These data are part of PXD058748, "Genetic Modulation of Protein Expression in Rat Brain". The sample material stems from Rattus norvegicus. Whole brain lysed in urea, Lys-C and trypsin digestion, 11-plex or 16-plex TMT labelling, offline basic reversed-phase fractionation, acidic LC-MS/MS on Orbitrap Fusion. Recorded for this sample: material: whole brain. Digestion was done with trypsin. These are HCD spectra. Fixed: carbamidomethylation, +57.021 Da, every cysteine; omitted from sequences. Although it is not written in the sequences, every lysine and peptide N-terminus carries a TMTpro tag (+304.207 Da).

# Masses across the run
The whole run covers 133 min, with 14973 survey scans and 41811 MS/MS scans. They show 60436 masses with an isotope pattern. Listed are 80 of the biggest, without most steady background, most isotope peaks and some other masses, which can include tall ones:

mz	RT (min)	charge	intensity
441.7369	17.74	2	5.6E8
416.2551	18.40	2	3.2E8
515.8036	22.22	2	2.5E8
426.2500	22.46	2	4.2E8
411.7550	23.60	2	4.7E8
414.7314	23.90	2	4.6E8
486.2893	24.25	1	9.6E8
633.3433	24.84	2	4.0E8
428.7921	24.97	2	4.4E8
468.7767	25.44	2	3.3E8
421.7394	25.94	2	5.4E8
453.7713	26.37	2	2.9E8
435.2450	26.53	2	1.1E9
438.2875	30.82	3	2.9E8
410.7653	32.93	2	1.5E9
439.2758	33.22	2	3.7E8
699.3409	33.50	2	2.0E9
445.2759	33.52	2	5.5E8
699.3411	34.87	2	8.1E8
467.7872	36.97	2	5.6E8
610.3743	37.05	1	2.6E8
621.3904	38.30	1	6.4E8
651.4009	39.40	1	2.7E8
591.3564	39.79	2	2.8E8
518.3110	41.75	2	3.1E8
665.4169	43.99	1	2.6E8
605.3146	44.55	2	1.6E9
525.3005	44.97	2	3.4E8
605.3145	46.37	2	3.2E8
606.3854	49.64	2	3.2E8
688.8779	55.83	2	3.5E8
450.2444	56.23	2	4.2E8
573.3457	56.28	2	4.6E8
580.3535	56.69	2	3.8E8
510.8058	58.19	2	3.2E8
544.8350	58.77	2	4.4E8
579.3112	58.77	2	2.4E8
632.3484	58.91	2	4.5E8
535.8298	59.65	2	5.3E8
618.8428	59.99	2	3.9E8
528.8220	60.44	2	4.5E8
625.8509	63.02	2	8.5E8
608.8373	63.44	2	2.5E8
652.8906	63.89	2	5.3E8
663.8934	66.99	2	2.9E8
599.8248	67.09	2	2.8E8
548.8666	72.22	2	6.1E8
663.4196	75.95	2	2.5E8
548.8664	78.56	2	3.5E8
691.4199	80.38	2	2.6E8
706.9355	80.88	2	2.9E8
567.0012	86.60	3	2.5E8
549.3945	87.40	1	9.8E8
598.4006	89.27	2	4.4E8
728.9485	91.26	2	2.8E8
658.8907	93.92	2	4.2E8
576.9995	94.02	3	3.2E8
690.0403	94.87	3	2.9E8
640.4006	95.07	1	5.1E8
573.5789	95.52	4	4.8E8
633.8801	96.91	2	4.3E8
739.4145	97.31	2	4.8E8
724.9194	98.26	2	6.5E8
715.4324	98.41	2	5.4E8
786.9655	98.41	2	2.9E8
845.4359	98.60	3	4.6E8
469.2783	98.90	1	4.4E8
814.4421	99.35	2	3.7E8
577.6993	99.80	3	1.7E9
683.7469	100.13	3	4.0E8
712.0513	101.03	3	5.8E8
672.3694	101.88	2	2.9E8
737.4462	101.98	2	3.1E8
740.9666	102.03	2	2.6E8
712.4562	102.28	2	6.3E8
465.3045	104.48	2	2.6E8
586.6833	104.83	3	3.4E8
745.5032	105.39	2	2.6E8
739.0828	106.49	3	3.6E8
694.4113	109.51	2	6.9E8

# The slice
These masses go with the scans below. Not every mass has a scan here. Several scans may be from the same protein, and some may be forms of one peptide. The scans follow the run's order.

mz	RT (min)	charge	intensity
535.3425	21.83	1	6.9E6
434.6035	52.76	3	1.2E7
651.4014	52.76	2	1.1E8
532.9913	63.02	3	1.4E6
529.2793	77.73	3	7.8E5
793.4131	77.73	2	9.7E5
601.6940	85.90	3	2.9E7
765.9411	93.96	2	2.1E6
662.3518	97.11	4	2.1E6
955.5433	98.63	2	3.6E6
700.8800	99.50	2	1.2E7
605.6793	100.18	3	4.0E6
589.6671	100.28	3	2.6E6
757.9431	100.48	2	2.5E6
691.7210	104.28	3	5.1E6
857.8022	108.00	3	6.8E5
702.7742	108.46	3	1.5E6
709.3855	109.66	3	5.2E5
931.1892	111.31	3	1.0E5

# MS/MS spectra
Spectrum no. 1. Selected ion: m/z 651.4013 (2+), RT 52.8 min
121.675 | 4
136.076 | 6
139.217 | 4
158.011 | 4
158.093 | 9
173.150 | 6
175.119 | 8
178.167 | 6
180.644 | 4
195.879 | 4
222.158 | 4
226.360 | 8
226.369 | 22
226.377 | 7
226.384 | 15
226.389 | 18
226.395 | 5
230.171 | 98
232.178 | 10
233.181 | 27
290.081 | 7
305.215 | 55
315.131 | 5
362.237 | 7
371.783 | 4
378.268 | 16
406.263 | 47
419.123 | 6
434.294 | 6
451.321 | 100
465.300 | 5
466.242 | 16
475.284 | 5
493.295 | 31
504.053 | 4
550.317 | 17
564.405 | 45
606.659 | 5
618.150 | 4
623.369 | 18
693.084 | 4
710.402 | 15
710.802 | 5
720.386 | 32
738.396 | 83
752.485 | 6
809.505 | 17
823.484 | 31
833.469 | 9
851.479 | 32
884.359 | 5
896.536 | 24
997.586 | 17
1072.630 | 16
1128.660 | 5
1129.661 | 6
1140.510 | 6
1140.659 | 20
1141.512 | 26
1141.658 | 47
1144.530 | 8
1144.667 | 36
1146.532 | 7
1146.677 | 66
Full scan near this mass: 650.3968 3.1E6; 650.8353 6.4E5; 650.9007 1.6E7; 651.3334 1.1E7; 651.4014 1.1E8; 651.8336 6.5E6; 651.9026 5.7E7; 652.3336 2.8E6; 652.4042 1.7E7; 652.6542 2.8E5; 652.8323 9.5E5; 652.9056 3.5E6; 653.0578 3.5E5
Marked peaks: 451.321 y1 +K; 564.405 y2 +L; 752.485 y4 +TS; 809.505 y5 +G; 896.536 y6 +S; 406.263 b1 +T; 493.295 b2 +S; 550.317 b3 +G; 738.396 b5 +TS; 851.479 b6 +L; 434.294 y1-NH3; 475.284 b2-H2O; 720.386 b5-H2O; 833.469 b6-H2O; 378.268 a1; 465.300 a2; 710.402 a5; 823.484 a6; 305.215 tag ion
Possible sequences:
#1 TSGTSLK | 0.70
#2 TSGTSIK | 0.15
The I/L forms fit the peaks equally well.

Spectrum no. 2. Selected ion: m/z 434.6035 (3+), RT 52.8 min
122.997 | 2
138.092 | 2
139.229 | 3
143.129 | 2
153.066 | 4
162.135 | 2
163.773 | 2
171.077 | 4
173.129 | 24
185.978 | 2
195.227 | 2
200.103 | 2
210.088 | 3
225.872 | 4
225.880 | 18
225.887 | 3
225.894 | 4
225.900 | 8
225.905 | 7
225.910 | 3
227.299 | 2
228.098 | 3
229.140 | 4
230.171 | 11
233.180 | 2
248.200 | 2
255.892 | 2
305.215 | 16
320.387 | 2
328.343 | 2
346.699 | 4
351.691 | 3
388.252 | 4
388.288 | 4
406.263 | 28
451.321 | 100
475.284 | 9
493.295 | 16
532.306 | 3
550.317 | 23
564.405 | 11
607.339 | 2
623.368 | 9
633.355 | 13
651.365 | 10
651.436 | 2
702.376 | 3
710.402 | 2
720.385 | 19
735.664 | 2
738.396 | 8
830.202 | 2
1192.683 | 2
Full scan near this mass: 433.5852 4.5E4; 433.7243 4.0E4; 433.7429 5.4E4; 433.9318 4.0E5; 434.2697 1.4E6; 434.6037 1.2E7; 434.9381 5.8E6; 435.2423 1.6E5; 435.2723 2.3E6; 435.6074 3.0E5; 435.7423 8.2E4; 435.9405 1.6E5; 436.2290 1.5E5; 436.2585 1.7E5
Marked peaks: 451.321 y1 +K; 564.405 y2 +L; 651.436 y3 +S; 406.263 b1 +T; 493.295 b2 +S; 550.317 b3 +G; 651.365 b4 +T; 738.396 b5 +S; 475.284 b2-H2O; 532.306 b3-H2O; 633.355 b4-H2O; 720.385 b5-H2O; 623.368 a4; 710.402 a5; 305.215 tag ion
Possible sequences:
#1 TSGTSLK | 0.80
#2 TSGTSIK | 0.20
The I/L forms fit the peaks equally well.

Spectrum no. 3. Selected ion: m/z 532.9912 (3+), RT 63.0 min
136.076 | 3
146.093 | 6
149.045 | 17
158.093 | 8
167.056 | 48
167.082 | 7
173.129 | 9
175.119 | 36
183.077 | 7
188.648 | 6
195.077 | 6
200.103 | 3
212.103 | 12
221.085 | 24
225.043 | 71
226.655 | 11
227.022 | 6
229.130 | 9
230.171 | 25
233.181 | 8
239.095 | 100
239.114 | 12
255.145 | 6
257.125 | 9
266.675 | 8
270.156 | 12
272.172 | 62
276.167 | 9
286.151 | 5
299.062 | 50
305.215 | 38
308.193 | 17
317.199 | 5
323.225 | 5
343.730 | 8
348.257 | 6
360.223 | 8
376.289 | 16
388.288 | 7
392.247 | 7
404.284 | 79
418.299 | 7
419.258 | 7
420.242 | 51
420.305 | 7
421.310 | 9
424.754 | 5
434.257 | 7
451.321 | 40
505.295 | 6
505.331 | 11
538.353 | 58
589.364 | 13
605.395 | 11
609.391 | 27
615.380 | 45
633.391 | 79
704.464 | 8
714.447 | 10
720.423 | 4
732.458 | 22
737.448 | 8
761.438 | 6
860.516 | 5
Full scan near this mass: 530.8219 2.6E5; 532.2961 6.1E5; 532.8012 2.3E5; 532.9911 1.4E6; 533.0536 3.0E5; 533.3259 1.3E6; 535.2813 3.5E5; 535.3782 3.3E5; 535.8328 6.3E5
Marked peaks: 451.321 y1 +K; 538.353 y2 +S; 609.391 y3 +A; 737.448 y4 +Q; 404.284 b1 +V; 633.391 b3 +QT; 732.458 b4 +V; 860.516 b5 +Q; 720.423 y4-NH3; 360.223 y4-H2O++; 615.380 b3-H2O; 714.447 b4-H2O; 376.289 a1; 605.395 a3; 704.464 a4; 305.215 tag ion
Possible sequences:
#1 VQTVQQASK | 0.99

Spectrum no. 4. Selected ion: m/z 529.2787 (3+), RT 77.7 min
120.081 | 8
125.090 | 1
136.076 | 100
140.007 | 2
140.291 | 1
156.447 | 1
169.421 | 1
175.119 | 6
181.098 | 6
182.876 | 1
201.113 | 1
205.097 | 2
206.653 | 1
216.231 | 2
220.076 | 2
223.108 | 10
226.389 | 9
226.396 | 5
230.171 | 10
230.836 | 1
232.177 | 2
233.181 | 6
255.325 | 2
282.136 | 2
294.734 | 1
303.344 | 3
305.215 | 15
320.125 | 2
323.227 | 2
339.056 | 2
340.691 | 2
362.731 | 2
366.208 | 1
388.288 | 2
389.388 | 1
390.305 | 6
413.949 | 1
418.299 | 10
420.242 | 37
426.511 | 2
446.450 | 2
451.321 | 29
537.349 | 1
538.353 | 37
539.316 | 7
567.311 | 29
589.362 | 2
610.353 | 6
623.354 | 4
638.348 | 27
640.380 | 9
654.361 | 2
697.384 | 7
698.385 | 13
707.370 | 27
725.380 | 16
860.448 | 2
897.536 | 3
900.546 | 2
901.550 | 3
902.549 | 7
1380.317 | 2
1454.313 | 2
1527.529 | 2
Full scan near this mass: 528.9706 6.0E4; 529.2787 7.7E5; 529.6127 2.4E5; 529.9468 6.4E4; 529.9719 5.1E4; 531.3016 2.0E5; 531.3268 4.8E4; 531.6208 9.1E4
Marked peaks: 451.321 y1 +K; 538.353 y2 +S; 698.385 y3 +C; 420.242 b1 +D; 567.311 b2 +F; 638.348 b3 +A; 725.380 b4 +S; 340.691 y3-H2O++; 707.370 b4-H2O; 539.316 a2; 610.353 a3; 697.384 a4; 120.081 immonium F; 136.076 immonium Y; 305.215 tag ion
Possible sequences:
#1 DFASYCSK | 0.99

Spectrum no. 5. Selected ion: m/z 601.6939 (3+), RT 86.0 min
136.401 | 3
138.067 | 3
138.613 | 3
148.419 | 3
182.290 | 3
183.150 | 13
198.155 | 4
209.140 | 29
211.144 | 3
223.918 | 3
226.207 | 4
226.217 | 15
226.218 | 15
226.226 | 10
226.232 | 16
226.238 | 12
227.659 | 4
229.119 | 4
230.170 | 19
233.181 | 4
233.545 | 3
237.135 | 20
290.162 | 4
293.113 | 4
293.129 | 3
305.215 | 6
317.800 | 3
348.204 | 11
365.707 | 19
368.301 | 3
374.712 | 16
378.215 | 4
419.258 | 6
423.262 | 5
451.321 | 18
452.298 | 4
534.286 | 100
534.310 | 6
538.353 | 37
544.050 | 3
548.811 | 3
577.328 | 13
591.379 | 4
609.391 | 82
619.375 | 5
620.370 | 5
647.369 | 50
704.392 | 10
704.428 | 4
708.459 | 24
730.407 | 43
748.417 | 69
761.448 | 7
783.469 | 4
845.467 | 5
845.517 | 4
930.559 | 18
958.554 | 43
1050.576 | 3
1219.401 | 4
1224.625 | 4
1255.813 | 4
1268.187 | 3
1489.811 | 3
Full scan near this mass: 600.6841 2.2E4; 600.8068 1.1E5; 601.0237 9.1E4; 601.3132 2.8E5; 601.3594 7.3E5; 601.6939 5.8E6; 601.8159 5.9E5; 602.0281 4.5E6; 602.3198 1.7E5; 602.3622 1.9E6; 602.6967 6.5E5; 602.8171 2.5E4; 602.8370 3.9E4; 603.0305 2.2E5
Marked peaks: 451.321 y1 +K; 538.353 y2 +S; 609.391 y3 +A; 708.459 y4 +V; 845.517 y5 +H; 423.262 y5++; 419.258 b1 +N; 534.286 b2 +D; 647.369 b3 +I; 748.417 b4 +T; 845.467 b5 +P; 958.554 b6 +L; 591.379 y3-H2O; 730.407 b4-H2O; 619.375 a3; 930.559 a6; 183.150 int(PL-CO); 209.140 int(HV-CO); 211.144 int(PL); 229.119 int(DI); 237.135 int(HV); 348.204 int(PLH); 305.215 tag ion
Possible sequences:
#1 NDITPLHVASK | 0.99

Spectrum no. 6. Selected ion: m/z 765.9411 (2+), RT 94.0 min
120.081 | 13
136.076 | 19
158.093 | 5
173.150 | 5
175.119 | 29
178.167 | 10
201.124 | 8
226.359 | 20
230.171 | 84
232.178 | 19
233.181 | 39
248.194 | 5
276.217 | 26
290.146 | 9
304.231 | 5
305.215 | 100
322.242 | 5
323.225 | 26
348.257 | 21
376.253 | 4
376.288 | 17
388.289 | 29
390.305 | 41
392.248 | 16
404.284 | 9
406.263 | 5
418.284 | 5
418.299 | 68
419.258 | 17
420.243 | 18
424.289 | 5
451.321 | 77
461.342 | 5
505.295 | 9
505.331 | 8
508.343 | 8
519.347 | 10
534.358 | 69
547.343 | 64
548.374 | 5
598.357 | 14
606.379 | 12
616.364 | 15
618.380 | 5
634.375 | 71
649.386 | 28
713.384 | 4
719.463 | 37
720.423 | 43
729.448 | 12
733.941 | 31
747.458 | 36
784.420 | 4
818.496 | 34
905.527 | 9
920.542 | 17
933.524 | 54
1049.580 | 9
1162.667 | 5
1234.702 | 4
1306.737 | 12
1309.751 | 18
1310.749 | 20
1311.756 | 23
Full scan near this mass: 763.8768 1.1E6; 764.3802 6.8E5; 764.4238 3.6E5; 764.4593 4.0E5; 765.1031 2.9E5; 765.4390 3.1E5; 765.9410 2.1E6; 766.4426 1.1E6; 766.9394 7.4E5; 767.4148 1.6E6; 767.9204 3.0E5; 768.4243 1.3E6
Marked peaks: 451.321 y1 +K; 598.357 y2 +M[+15.9949]; 713.384 y3 +D; 784.420 y4 +A; 418.299 b1 +L; 547.343 b2 +E; 634.375 b3 +S; 747.458 b4 +I; 818.496 b5 +A; 933.524 b6 +D; 534.358 y2-CH4SO; 649.386 y3-CH4SO; 720.423 y4-CH4SO; 920.542 y6-CH4SO; 1049.580 y7-CH4SO; 616.364 b3-H2O; 729.448 b4-H2O; 390.305 a1; 519.347 a2; 606.379 a3; 719.463 a4; 905.527 a6; 733.941 prec-CH4SO++; 305.215 tag ion
Possible sequences:
#1 LESIADM[+15.9949]K | 0.99

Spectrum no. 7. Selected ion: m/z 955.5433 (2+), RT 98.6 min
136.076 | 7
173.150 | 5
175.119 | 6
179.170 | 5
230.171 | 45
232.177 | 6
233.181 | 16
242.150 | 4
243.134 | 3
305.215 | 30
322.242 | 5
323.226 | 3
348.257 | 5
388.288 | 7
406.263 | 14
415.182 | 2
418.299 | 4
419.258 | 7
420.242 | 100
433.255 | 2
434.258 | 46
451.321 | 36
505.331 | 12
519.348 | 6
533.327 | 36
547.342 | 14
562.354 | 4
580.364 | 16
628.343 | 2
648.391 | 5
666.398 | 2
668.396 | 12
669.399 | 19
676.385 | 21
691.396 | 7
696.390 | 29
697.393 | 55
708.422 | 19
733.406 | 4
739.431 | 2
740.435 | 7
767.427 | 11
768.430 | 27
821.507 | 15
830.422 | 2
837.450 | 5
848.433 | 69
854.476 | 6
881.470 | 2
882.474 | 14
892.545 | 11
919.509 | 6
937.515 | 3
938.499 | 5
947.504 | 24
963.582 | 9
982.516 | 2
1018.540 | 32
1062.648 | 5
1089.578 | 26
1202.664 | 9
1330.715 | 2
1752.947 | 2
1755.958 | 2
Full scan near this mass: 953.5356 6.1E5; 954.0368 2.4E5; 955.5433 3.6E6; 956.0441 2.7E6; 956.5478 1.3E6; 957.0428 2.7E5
Marked peaks: 451.321 y1 +K; 580.364 y2 +E; 708.422 y3 +Q; 821.507 y4 +L; 892.545 y5 +A; 963.582 y6 +A; 1062.648 y7 +V; 434.258 b1 +E; 547.342 b2 +L; 676.385 b3 +E; 733.406 b4 +G; 848.433 b5 +D; 947.504 b6 +V; 1018.540 b7 +A; 1089.578 b8 +A; 1202.664 b9 +L; 1330.715 b10 +Q; 562.354 y2-H2O; 691.396 y3-NH3; 830.422 b5-H2O; 406.263 a1; 519.348 a2; 648.391 a3; 919.509 a6; 242.150 int(LQ); 243.134 int(LE); 415.182 int(LEGD); 305.215 tag ion
Possible sequences:
#1 ELEGDVAALQEK | 0.99

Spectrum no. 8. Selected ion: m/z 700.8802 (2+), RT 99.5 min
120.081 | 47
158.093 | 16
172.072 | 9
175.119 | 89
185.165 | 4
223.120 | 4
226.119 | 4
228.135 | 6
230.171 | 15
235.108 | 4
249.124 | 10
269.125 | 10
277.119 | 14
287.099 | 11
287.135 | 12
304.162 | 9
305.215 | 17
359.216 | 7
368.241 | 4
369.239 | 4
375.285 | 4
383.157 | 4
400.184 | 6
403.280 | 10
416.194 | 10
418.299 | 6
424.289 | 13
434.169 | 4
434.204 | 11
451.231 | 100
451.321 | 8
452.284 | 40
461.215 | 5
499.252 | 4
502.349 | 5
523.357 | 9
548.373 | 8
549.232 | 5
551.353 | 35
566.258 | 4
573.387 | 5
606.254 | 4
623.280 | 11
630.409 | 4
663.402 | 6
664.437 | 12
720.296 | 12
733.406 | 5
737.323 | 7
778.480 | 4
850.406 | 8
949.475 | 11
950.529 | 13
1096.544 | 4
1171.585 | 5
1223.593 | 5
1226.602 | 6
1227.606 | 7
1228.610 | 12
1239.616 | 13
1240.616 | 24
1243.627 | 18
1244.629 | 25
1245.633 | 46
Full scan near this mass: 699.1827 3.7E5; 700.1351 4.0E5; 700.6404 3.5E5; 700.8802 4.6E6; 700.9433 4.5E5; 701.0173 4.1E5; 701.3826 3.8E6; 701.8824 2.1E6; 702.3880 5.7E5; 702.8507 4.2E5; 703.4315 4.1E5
Marked peaks: 175.119 y1 +R; 304.162 y2 +E; 451.231 y3 +F; 566.258 y4 +D; 623.280 y5 +G; 737.323 y6 +N; 850.406 y7 +L; 949.475 y8 +V; 452.284 b1 +F; 551.353 b2 +V; 664.437 b3 +L; 778.480 b4 +N; 950.529 b6 +GD; 158.093 y1-NH3; 287.135 y2-NH3; 434.204 y3-NH3; 549.232 y4-NH3; 606.254 y5-NH3; 720.296 y6-NH3; 424.289 a1; 523.357 a2; 172.072 int(NG); 228.135 int(LN); 249.124 int(FE-CO); 277.119 int(FE); 287.099 int(NGD); 400.184 int(LNGD); 434.169 int(NGDF); 120.081 immonium F; 305.215 tag ion
Possible sequences:
#1 FVLNGDFER | 0.99

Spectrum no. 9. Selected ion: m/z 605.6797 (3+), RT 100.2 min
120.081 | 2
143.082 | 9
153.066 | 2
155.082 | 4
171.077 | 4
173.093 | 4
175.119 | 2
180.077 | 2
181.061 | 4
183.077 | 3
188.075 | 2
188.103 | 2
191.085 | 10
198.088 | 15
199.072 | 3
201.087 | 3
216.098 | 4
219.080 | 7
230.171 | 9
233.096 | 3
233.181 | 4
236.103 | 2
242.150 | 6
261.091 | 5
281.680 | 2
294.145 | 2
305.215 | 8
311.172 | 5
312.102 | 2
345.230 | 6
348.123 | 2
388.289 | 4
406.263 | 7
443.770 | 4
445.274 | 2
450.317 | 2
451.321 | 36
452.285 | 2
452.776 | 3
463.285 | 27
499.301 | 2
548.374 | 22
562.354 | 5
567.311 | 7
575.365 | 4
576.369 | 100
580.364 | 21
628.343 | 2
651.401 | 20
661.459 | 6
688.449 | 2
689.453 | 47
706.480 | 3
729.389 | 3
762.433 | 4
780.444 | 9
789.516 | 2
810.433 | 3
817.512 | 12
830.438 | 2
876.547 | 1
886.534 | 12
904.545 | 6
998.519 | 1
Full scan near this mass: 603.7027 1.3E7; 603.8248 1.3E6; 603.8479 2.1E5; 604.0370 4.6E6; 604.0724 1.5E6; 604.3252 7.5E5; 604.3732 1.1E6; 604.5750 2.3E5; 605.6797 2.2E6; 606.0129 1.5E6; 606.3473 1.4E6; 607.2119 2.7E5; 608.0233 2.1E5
Marked peaks: 451.321 y1 +K; 580.364 y2 +E; 651.401 y3 +A; 780.444 y4 +E; 998.519 y6 +SM; 406.263 b1 +T; 463.285 b2 +G; 576.369 b3 +L; 689.453 b4 +L; 817.512 b5 +Q; 904.545 b6 +S; 562.354 y2-H2O; 281.680 y2-H2O++; 762.433 y4-H2O; 445.274 b2-H2O; 886.534 b6-H2O; 548.374 a3; 661.459 a4; 789.516 a5; 876.547 a6; 173.093 int(EA-CO); 183.077 int(EA-H2O); 188.103 int(QS-CO); 191.085 int(SM-CO); 198.088 int(QS-H2O); 201.087 int(EA); 216.098 int(QS); 219.080 int(SM); 233.096 int(ME-CO); 242.150 int(LQ); 261.091 int(ME); 348.123 int(SME); 305.215 tag ion
Possible sequences:
#1 TGLLQSMEAEK | 0.99

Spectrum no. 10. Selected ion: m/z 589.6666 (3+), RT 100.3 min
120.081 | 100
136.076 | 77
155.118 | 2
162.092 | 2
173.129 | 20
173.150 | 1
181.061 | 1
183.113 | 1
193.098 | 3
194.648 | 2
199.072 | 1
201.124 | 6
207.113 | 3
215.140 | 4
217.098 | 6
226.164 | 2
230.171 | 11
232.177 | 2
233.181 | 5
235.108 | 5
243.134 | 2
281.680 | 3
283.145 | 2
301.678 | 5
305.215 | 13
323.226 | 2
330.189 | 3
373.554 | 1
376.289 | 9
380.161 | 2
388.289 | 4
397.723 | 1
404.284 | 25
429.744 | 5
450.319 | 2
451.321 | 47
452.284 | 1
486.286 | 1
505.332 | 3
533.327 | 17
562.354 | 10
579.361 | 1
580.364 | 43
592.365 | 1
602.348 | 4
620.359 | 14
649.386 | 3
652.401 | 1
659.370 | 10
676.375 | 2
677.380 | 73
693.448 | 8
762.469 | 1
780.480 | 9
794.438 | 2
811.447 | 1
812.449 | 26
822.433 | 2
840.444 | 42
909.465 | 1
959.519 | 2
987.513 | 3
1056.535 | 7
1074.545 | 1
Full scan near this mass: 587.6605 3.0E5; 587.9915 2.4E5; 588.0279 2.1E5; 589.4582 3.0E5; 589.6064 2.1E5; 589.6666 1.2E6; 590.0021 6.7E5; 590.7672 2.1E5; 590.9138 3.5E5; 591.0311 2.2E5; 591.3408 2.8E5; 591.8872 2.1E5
Marked peaks: 451.321 y1 +K; 226.164 y1++; 580.364 y2 +E; 693.448 y3 +L; 780.480 y4 +S; 404.284 b1 +V; 533.327 b2 +E; 620.359 b3 +S; 677.380 b4 +G; 840.444 b5 +Y; 987.513 b6 +F; 1074.545 b7 +S; 562.354 y2-H2O; 281.680 y2-H2O++; 762.469 y4-H2O; 602.348 b3-H2O; 659.370 b4-H2O; 822.433 b5-H2O; 1056.535 b7-H2O; 376.289 a1; 505.332 a2; 592.365 a3; 649.386 a4; 812.449 a5; 959.519 a6; 173.129 int(SL-CO); 183.113 int(SL-H2O); 201.124 int(SL); 207.113 int(FS-CO); 215.140 int(LE-CO); 217.098 int(FS-H2O); 235.108 int(FS); 243.134 int(LE); 120.081 immonium F; 136.076 immonium Y; 305.215 tag ion
Possible sequences:
#1 VESGYFSLEK | 0.99

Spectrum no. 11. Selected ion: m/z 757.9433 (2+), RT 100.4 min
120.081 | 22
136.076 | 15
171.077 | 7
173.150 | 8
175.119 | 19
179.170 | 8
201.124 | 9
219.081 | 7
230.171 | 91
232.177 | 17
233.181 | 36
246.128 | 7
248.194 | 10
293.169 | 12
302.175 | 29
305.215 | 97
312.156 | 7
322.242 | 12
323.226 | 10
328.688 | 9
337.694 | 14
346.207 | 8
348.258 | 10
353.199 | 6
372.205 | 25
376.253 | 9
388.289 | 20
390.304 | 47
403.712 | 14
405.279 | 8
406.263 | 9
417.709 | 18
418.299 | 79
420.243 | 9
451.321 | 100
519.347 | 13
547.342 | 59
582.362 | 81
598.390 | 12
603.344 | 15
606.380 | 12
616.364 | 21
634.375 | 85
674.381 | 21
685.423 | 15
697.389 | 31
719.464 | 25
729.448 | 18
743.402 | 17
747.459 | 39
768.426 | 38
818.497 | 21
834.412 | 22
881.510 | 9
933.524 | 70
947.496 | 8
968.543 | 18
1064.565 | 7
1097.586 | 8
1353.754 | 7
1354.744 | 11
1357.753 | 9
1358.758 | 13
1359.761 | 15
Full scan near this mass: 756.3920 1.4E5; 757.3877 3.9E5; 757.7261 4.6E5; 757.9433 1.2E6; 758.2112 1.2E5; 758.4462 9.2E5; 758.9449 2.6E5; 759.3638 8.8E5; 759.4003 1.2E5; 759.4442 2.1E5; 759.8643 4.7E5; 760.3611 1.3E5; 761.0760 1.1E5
Compared with scan 6, this peptide measures about 16.00 Da lighter. Recurring here: scan 6's b1, b2, b3, b4, b5, b6 and y1. Shifted by that mass: that scan's y2 to 582.362, y3 to 697.389, y4 to 768.426.
Marked peaks: 451.321 y1 +K; 582.362 y2 +M; 697.389 y3 +D; 768.426 y4 +A; 881.510 y5 +I; 968.543 y6 +S; 1097.586 y7 +E; 418.299 b1 +L; 547.342 b2 +E; 634.375 b3 +S; 747.459 b4 +I; 818.497 b5 +A; 933.524 b6 +D; 1064.565 b7 +M; 616.364 b3-H2O; 729.448 b4-H2O; 390.304 a1; 519.347 a2; 606.380 a3; 719.464 a4; 201.124 int(SI); 305.215 tag ion
Possible sequences:
#1 LESIADMK | 0.99

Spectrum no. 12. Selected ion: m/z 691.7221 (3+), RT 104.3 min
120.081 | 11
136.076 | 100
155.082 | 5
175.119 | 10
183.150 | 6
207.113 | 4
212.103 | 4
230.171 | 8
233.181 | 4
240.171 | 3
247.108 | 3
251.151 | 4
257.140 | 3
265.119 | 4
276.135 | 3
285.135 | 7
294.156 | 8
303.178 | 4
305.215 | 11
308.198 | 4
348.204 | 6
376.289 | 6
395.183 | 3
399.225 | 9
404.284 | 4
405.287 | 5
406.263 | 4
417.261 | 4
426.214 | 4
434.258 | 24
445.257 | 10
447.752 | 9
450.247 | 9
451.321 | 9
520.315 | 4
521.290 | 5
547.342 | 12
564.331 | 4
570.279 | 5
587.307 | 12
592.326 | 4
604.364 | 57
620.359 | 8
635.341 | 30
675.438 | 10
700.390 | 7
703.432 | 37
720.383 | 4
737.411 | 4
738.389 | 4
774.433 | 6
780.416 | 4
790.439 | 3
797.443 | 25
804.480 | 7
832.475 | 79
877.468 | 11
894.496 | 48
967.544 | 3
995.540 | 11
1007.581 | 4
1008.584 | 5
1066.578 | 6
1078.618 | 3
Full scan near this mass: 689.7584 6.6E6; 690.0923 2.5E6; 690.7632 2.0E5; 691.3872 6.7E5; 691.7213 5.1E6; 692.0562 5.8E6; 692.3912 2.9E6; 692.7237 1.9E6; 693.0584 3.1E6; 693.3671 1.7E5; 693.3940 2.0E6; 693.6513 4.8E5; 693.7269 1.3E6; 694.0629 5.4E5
Marked peaks: 175.119 y1 +R; 303.178 y2 +Q; 450.247 y3 +F; 587.307 y4 +H; 294.156 y4++; 700.390 y5 +L; 797.443 y6 +P; 399.225 y6++; 894.496 y7 +P; 447.752 y7++; 1007.581 y8 +L; 1078.618 y9 +A; 434.258 b1 +E; 547.342 b2 +L; 604.364 b3 +G; 703.432 b4 +V; 832.475 b5 +E; 995.540 b6 +Y; 1066.578 b7 +A; 570.279 y4-NH3; 780.416 y6-NH3; 877.468 y7-NH3; 406.263 a1; 675.438 a4; 804.480 a5; 967.544 a6; 251.151 int(LH); 257.140 int(HF-CO); 276.135 int(FQ); 285.135 int(HF); 308.198 int(LPP); 348.204 int(PLH); 445.257 int(PPLH); 592.326 int(PPLHF); 720.383 int(PPLHFQ); 120.081 immonium F; 136.076 immonium Y; 305.215 tag ion
Possible sequences:
#1 ELGVEYALPPLHFQR | 0.99

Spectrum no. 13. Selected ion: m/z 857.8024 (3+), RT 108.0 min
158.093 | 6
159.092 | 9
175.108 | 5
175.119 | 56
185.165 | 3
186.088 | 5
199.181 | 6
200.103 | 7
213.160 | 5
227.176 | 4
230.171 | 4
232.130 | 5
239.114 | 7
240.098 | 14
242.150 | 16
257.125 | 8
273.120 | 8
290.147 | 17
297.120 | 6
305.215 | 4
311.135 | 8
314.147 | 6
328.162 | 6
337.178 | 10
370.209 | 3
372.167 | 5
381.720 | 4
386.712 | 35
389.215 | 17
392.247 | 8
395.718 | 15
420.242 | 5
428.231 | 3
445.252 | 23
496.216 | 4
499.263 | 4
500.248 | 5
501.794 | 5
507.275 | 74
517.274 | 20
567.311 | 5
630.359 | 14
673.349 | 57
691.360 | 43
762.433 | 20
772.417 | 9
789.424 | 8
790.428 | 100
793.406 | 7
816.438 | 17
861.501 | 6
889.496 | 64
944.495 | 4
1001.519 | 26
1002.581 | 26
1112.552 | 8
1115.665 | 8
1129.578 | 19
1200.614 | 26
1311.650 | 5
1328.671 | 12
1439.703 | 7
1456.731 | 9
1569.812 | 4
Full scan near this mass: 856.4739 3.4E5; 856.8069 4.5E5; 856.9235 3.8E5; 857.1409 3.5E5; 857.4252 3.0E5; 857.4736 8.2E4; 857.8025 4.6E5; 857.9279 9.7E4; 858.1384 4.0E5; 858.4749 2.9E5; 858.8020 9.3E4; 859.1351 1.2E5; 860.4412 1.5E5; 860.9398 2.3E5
Marked peaks: 175.119 y1 +R; 290.147 y2 +D; 389.215 y3 +V; 517.274 y4 +Q; 630.359 y5 +L; 816.438 y6 +W; 944.495 y7 +Q; 1001.519 y8 +G; 1129.578 y9 +Q; 1200.614 y10 +A; 1328.671 y11 +Q; 1456.731 y12 +Q; 1569.812 y13 +L; 392.247 b1 +S; 507.275 b2 +D; 691.360 b4 +PS; 790.428 b5 +V; 889.496 b6 +V; 1002.581 b7 +L; 1115.665 b8 +L; 158.093 y1-NH3; 273.120 y2-NH3; 499.263 y4-H2O; 500.248 y4-NH3; 1112.552 y9-NH3; 1311.650 y11-NH3; 1439.703 y12-NH3; 673.349 b4-H2O; 772.417 b5-H2O; 762.433 a5; 861.501 a6; 185.165 int(VL-CO); 186.088 int(QG); 199.181 int(LL-CO); 200.103 int(QA); 213.160 int(VL); 227.176 int(LL); 242.150 int(LQ); 257.125 int(QQ); 314.147 int(QGQ); 328.162 int(QQA); 370.209 int(LQQ); 372.167 int(GQW); 428.231 int(QWL); 159.092 immonium W; 305.215 tag ion
Possible sequences:
#1 SDPSVVLLQQAQGQWLQVDR | 0.99

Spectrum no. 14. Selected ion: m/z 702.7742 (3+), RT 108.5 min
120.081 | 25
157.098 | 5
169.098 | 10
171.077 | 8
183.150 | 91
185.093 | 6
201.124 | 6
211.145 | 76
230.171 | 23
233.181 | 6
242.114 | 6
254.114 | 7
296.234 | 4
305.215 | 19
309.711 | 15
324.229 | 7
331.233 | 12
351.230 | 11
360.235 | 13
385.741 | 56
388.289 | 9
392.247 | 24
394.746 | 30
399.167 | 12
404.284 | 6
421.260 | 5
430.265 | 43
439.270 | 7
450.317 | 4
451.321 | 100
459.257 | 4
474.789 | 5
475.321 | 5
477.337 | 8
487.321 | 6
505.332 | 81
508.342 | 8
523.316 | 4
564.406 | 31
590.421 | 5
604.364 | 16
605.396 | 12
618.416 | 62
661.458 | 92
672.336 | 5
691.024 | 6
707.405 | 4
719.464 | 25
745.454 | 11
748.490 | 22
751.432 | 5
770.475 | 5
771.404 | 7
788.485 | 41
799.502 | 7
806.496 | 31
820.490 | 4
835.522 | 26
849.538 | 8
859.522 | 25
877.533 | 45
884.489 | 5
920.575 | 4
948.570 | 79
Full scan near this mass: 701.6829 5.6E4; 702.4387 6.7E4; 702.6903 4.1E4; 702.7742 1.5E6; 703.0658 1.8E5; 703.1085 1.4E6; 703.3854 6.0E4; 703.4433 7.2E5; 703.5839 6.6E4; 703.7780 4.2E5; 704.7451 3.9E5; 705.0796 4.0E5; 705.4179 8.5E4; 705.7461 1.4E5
Marked peaks: 451.321 y1 +K; 564.406 y2 +L; 661.458 y3 +P; 331.233 y3++; 748.490 y4 +S; 835.522 y5 +S; 392.247 b1 +S; 505.332 b2 +I; 618.416 b3 +I; 719.464 b4 +T; 806.496 b5 +S; 877.533 b6 +A; 948.570 b7 +A; 487.321 b2-H2O; 788.485 b5-H2O; 859.522 b6-H2O; 477.337 a2; 590.421 a3; 849.538 a6; 920.575 a7; 157.098 int(SP-CO); 169.098 int(AP); 183.150 int(PL-CO); 185.093 int(SP); 201.124 int(IS); 211.145 int(PL); 324.229 int(PLI); 305.215 tag ion
Possible sequences:
#1 SIITSAAPLISSPLK | 0.99

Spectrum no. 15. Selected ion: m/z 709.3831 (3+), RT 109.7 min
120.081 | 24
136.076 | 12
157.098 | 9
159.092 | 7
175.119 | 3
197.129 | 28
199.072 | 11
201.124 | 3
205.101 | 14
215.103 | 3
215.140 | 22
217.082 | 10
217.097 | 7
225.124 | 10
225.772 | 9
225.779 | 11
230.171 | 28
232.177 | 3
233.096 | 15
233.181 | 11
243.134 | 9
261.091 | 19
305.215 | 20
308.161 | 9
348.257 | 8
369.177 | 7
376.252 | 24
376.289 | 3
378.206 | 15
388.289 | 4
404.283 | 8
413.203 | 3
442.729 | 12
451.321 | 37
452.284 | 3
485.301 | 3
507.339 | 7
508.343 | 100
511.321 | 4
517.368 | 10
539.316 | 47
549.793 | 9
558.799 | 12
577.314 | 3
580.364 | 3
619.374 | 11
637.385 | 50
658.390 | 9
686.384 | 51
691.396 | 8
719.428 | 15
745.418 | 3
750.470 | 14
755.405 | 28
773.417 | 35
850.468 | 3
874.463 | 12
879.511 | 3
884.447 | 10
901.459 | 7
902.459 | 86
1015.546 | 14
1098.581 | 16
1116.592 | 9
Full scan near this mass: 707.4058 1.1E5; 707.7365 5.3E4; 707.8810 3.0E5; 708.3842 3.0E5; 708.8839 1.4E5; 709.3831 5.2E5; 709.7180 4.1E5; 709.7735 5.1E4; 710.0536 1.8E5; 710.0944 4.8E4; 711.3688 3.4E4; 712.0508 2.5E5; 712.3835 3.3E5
Marked peaks: 451.321 y1 +K; 508.343 y2 +G; 637.385 y3 +E; 750.470 y4 +L; 879.511 y5 +E; 376.252 b1 +A; 539.316 b2 +Y; 686.384 b3 +F; 773.417 b4 +S; 902.459 b5 +E; 1015.546 b6 +L; 1116.592 b7 +T; 619.374 y3-H2O; 755.405 b4-H2O; 884.447 b5-H2O; 1098.581 b7-H2O; 348.257 a1; 511.321 a2; 658.390 a3; 745.418 a4; 874.463 a5; 197.129 int(LT-H2O); 199.072 int(SE-H2O); 205.101 int(TM-CO); 215.140 int(LT); 217.082 int(SE); 225.124 int(EL-H2O); 233.096 int(TM); 243.134 int(EL); 261.091 int(ME); 120.081 immonium F; 136.076 immonium Y; 305.215 tag ion
Possible sequences:
#1 AYFSELTMELEGK | 0.99

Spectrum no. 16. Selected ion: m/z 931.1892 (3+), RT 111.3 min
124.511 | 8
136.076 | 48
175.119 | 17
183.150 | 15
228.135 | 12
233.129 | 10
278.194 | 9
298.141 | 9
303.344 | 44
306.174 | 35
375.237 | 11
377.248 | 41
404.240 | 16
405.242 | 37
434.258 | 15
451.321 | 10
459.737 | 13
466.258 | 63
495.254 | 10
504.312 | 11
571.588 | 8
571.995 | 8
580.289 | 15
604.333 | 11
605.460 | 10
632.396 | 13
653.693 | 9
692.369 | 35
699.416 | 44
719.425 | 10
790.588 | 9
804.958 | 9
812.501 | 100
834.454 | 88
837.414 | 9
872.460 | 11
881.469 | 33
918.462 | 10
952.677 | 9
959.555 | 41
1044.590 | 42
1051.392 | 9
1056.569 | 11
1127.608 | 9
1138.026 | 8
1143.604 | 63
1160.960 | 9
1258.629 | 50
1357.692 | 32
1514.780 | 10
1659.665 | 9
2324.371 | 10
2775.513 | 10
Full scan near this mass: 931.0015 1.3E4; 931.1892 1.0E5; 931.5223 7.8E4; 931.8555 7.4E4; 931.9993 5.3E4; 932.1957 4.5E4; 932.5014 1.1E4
Marked peaks: 451.321 y1 +K; 959.555 y5; 434.258 b1 +E; 632.396 b3 +VV; 719.425 b4 +S; 834.454 b5 +D; 1044.590 b7 +PI; 136.076 immonium Y
Possible sequences:
#1 EVVSDPIYVEVQGLPYFTK | 0.90

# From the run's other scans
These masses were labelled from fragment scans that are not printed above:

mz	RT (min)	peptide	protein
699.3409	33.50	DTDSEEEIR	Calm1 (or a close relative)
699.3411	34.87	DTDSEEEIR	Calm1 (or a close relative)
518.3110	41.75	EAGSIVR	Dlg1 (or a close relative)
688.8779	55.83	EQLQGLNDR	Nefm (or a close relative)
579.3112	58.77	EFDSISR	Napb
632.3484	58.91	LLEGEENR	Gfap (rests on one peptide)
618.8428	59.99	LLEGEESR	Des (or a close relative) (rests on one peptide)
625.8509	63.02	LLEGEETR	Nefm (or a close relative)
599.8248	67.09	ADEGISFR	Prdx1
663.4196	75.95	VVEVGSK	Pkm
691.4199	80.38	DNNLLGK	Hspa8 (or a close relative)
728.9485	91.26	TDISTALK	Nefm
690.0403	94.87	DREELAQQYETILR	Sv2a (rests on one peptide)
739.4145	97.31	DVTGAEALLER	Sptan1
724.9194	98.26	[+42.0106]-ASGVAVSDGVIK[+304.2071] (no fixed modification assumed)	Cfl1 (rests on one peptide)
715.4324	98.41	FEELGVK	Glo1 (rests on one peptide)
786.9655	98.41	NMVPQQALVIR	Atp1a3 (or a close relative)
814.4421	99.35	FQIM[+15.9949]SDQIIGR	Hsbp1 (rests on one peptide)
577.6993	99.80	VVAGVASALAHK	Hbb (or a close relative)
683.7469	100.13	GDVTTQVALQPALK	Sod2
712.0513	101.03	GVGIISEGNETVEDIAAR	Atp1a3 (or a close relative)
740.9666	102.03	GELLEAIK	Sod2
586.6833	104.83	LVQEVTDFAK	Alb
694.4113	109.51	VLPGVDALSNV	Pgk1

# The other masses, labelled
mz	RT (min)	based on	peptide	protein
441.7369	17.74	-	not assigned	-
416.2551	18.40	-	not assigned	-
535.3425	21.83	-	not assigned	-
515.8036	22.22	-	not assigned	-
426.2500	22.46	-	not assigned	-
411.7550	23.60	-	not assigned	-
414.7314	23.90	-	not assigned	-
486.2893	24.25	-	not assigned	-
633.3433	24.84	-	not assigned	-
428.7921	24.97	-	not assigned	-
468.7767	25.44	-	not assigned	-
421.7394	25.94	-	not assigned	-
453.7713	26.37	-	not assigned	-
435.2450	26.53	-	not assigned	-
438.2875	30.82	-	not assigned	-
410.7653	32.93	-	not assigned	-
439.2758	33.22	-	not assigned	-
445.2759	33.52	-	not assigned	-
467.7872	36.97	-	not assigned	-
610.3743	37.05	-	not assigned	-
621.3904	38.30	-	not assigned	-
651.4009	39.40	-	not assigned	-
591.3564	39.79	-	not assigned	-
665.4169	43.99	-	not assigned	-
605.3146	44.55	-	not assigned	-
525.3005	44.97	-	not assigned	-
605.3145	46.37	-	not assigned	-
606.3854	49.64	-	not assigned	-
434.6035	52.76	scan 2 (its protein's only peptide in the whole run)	TSGTSLK (I or L uncertain)	Aspscr1 (rests on one peptide)
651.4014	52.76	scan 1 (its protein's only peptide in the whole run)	TSGTSLK (I or L uncertain)	Aspscr1 (rests on one peptide)
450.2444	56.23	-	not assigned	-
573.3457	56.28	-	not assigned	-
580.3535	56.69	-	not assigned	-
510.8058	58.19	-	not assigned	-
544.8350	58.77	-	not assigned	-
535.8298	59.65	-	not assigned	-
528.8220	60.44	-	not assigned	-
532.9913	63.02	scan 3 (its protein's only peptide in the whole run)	VQTVQQASK	Lxn (rests on one peptide)
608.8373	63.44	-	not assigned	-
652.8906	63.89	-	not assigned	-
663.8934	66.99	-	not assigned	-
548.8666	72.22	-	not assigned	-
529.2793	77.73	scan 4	DFASYCSK	Unc13a
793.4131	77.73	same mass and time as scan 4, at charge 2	DFASYCSK	Unc13a
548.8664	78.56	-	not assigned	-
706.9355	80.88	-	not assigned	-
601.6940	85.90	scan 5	NDITPLHVASK	Ank3
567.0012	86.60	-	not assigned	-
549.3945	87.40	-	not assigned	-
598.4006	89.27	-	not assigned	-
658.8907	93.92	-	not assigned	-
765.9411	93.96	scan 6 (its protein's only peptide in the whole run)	LESIADM[+15.9949]K	Vps45 (rests on one peptide)
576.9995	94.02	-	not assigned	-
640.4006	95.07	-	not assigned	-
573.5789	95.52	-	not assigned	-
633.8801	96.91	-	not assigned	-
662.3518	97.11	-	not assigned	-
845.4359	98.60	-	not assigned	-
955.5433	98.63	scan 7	ELEGDVAALQEK	Mprip
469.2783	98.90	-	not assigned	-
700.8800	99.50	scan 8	FVLNGDFER	Cntnap1
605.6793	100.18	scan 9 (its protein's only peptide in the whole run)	TGLLQSMEAEK	Calcoco1 (rests on one peptide)
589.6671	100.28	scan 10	VESGYFSLEK	Mprip
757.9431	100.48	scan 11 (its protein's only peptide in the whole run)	LESIADMK	Vps45 (rests on one peptide)
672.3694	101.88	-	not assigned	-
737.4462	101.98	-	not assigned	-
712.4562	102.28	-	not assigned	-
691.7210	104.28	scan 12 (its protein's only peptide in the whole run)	ELGVEYALPPLHFQR	Mrps15 (rests on one peptide)
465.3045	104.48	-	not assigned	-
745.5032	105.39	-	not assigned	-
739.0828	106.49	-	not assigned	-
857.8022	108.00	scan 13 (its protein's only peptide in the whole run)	SDPSVVLLQQAQGQWLQVDR	Cpne7 (rests on one peptide)
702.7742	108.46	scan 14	SIITSAAPLISSPLK	Ank3
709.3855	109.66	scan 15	AYFSELTMELEGK	Macf1
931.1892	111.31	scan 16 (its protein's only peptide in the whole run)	EVVSDPIYVEVQGLPYFTK	Mertk (rests on one peptide)

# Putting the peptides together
- Scans 5 and 14: 2 peptides of Ankyrin-3 (Ank3, O70511). These scans cover residues 275-285 and 1661-1675 of its 2622 residues.
- Scans 7 and 10: 2 peptides of Myosin phosphatase Rho interacting protein (Mprip, A0A8I6A006). These scans cover residues 269-278 and 1972-1983 of its 2296 residues.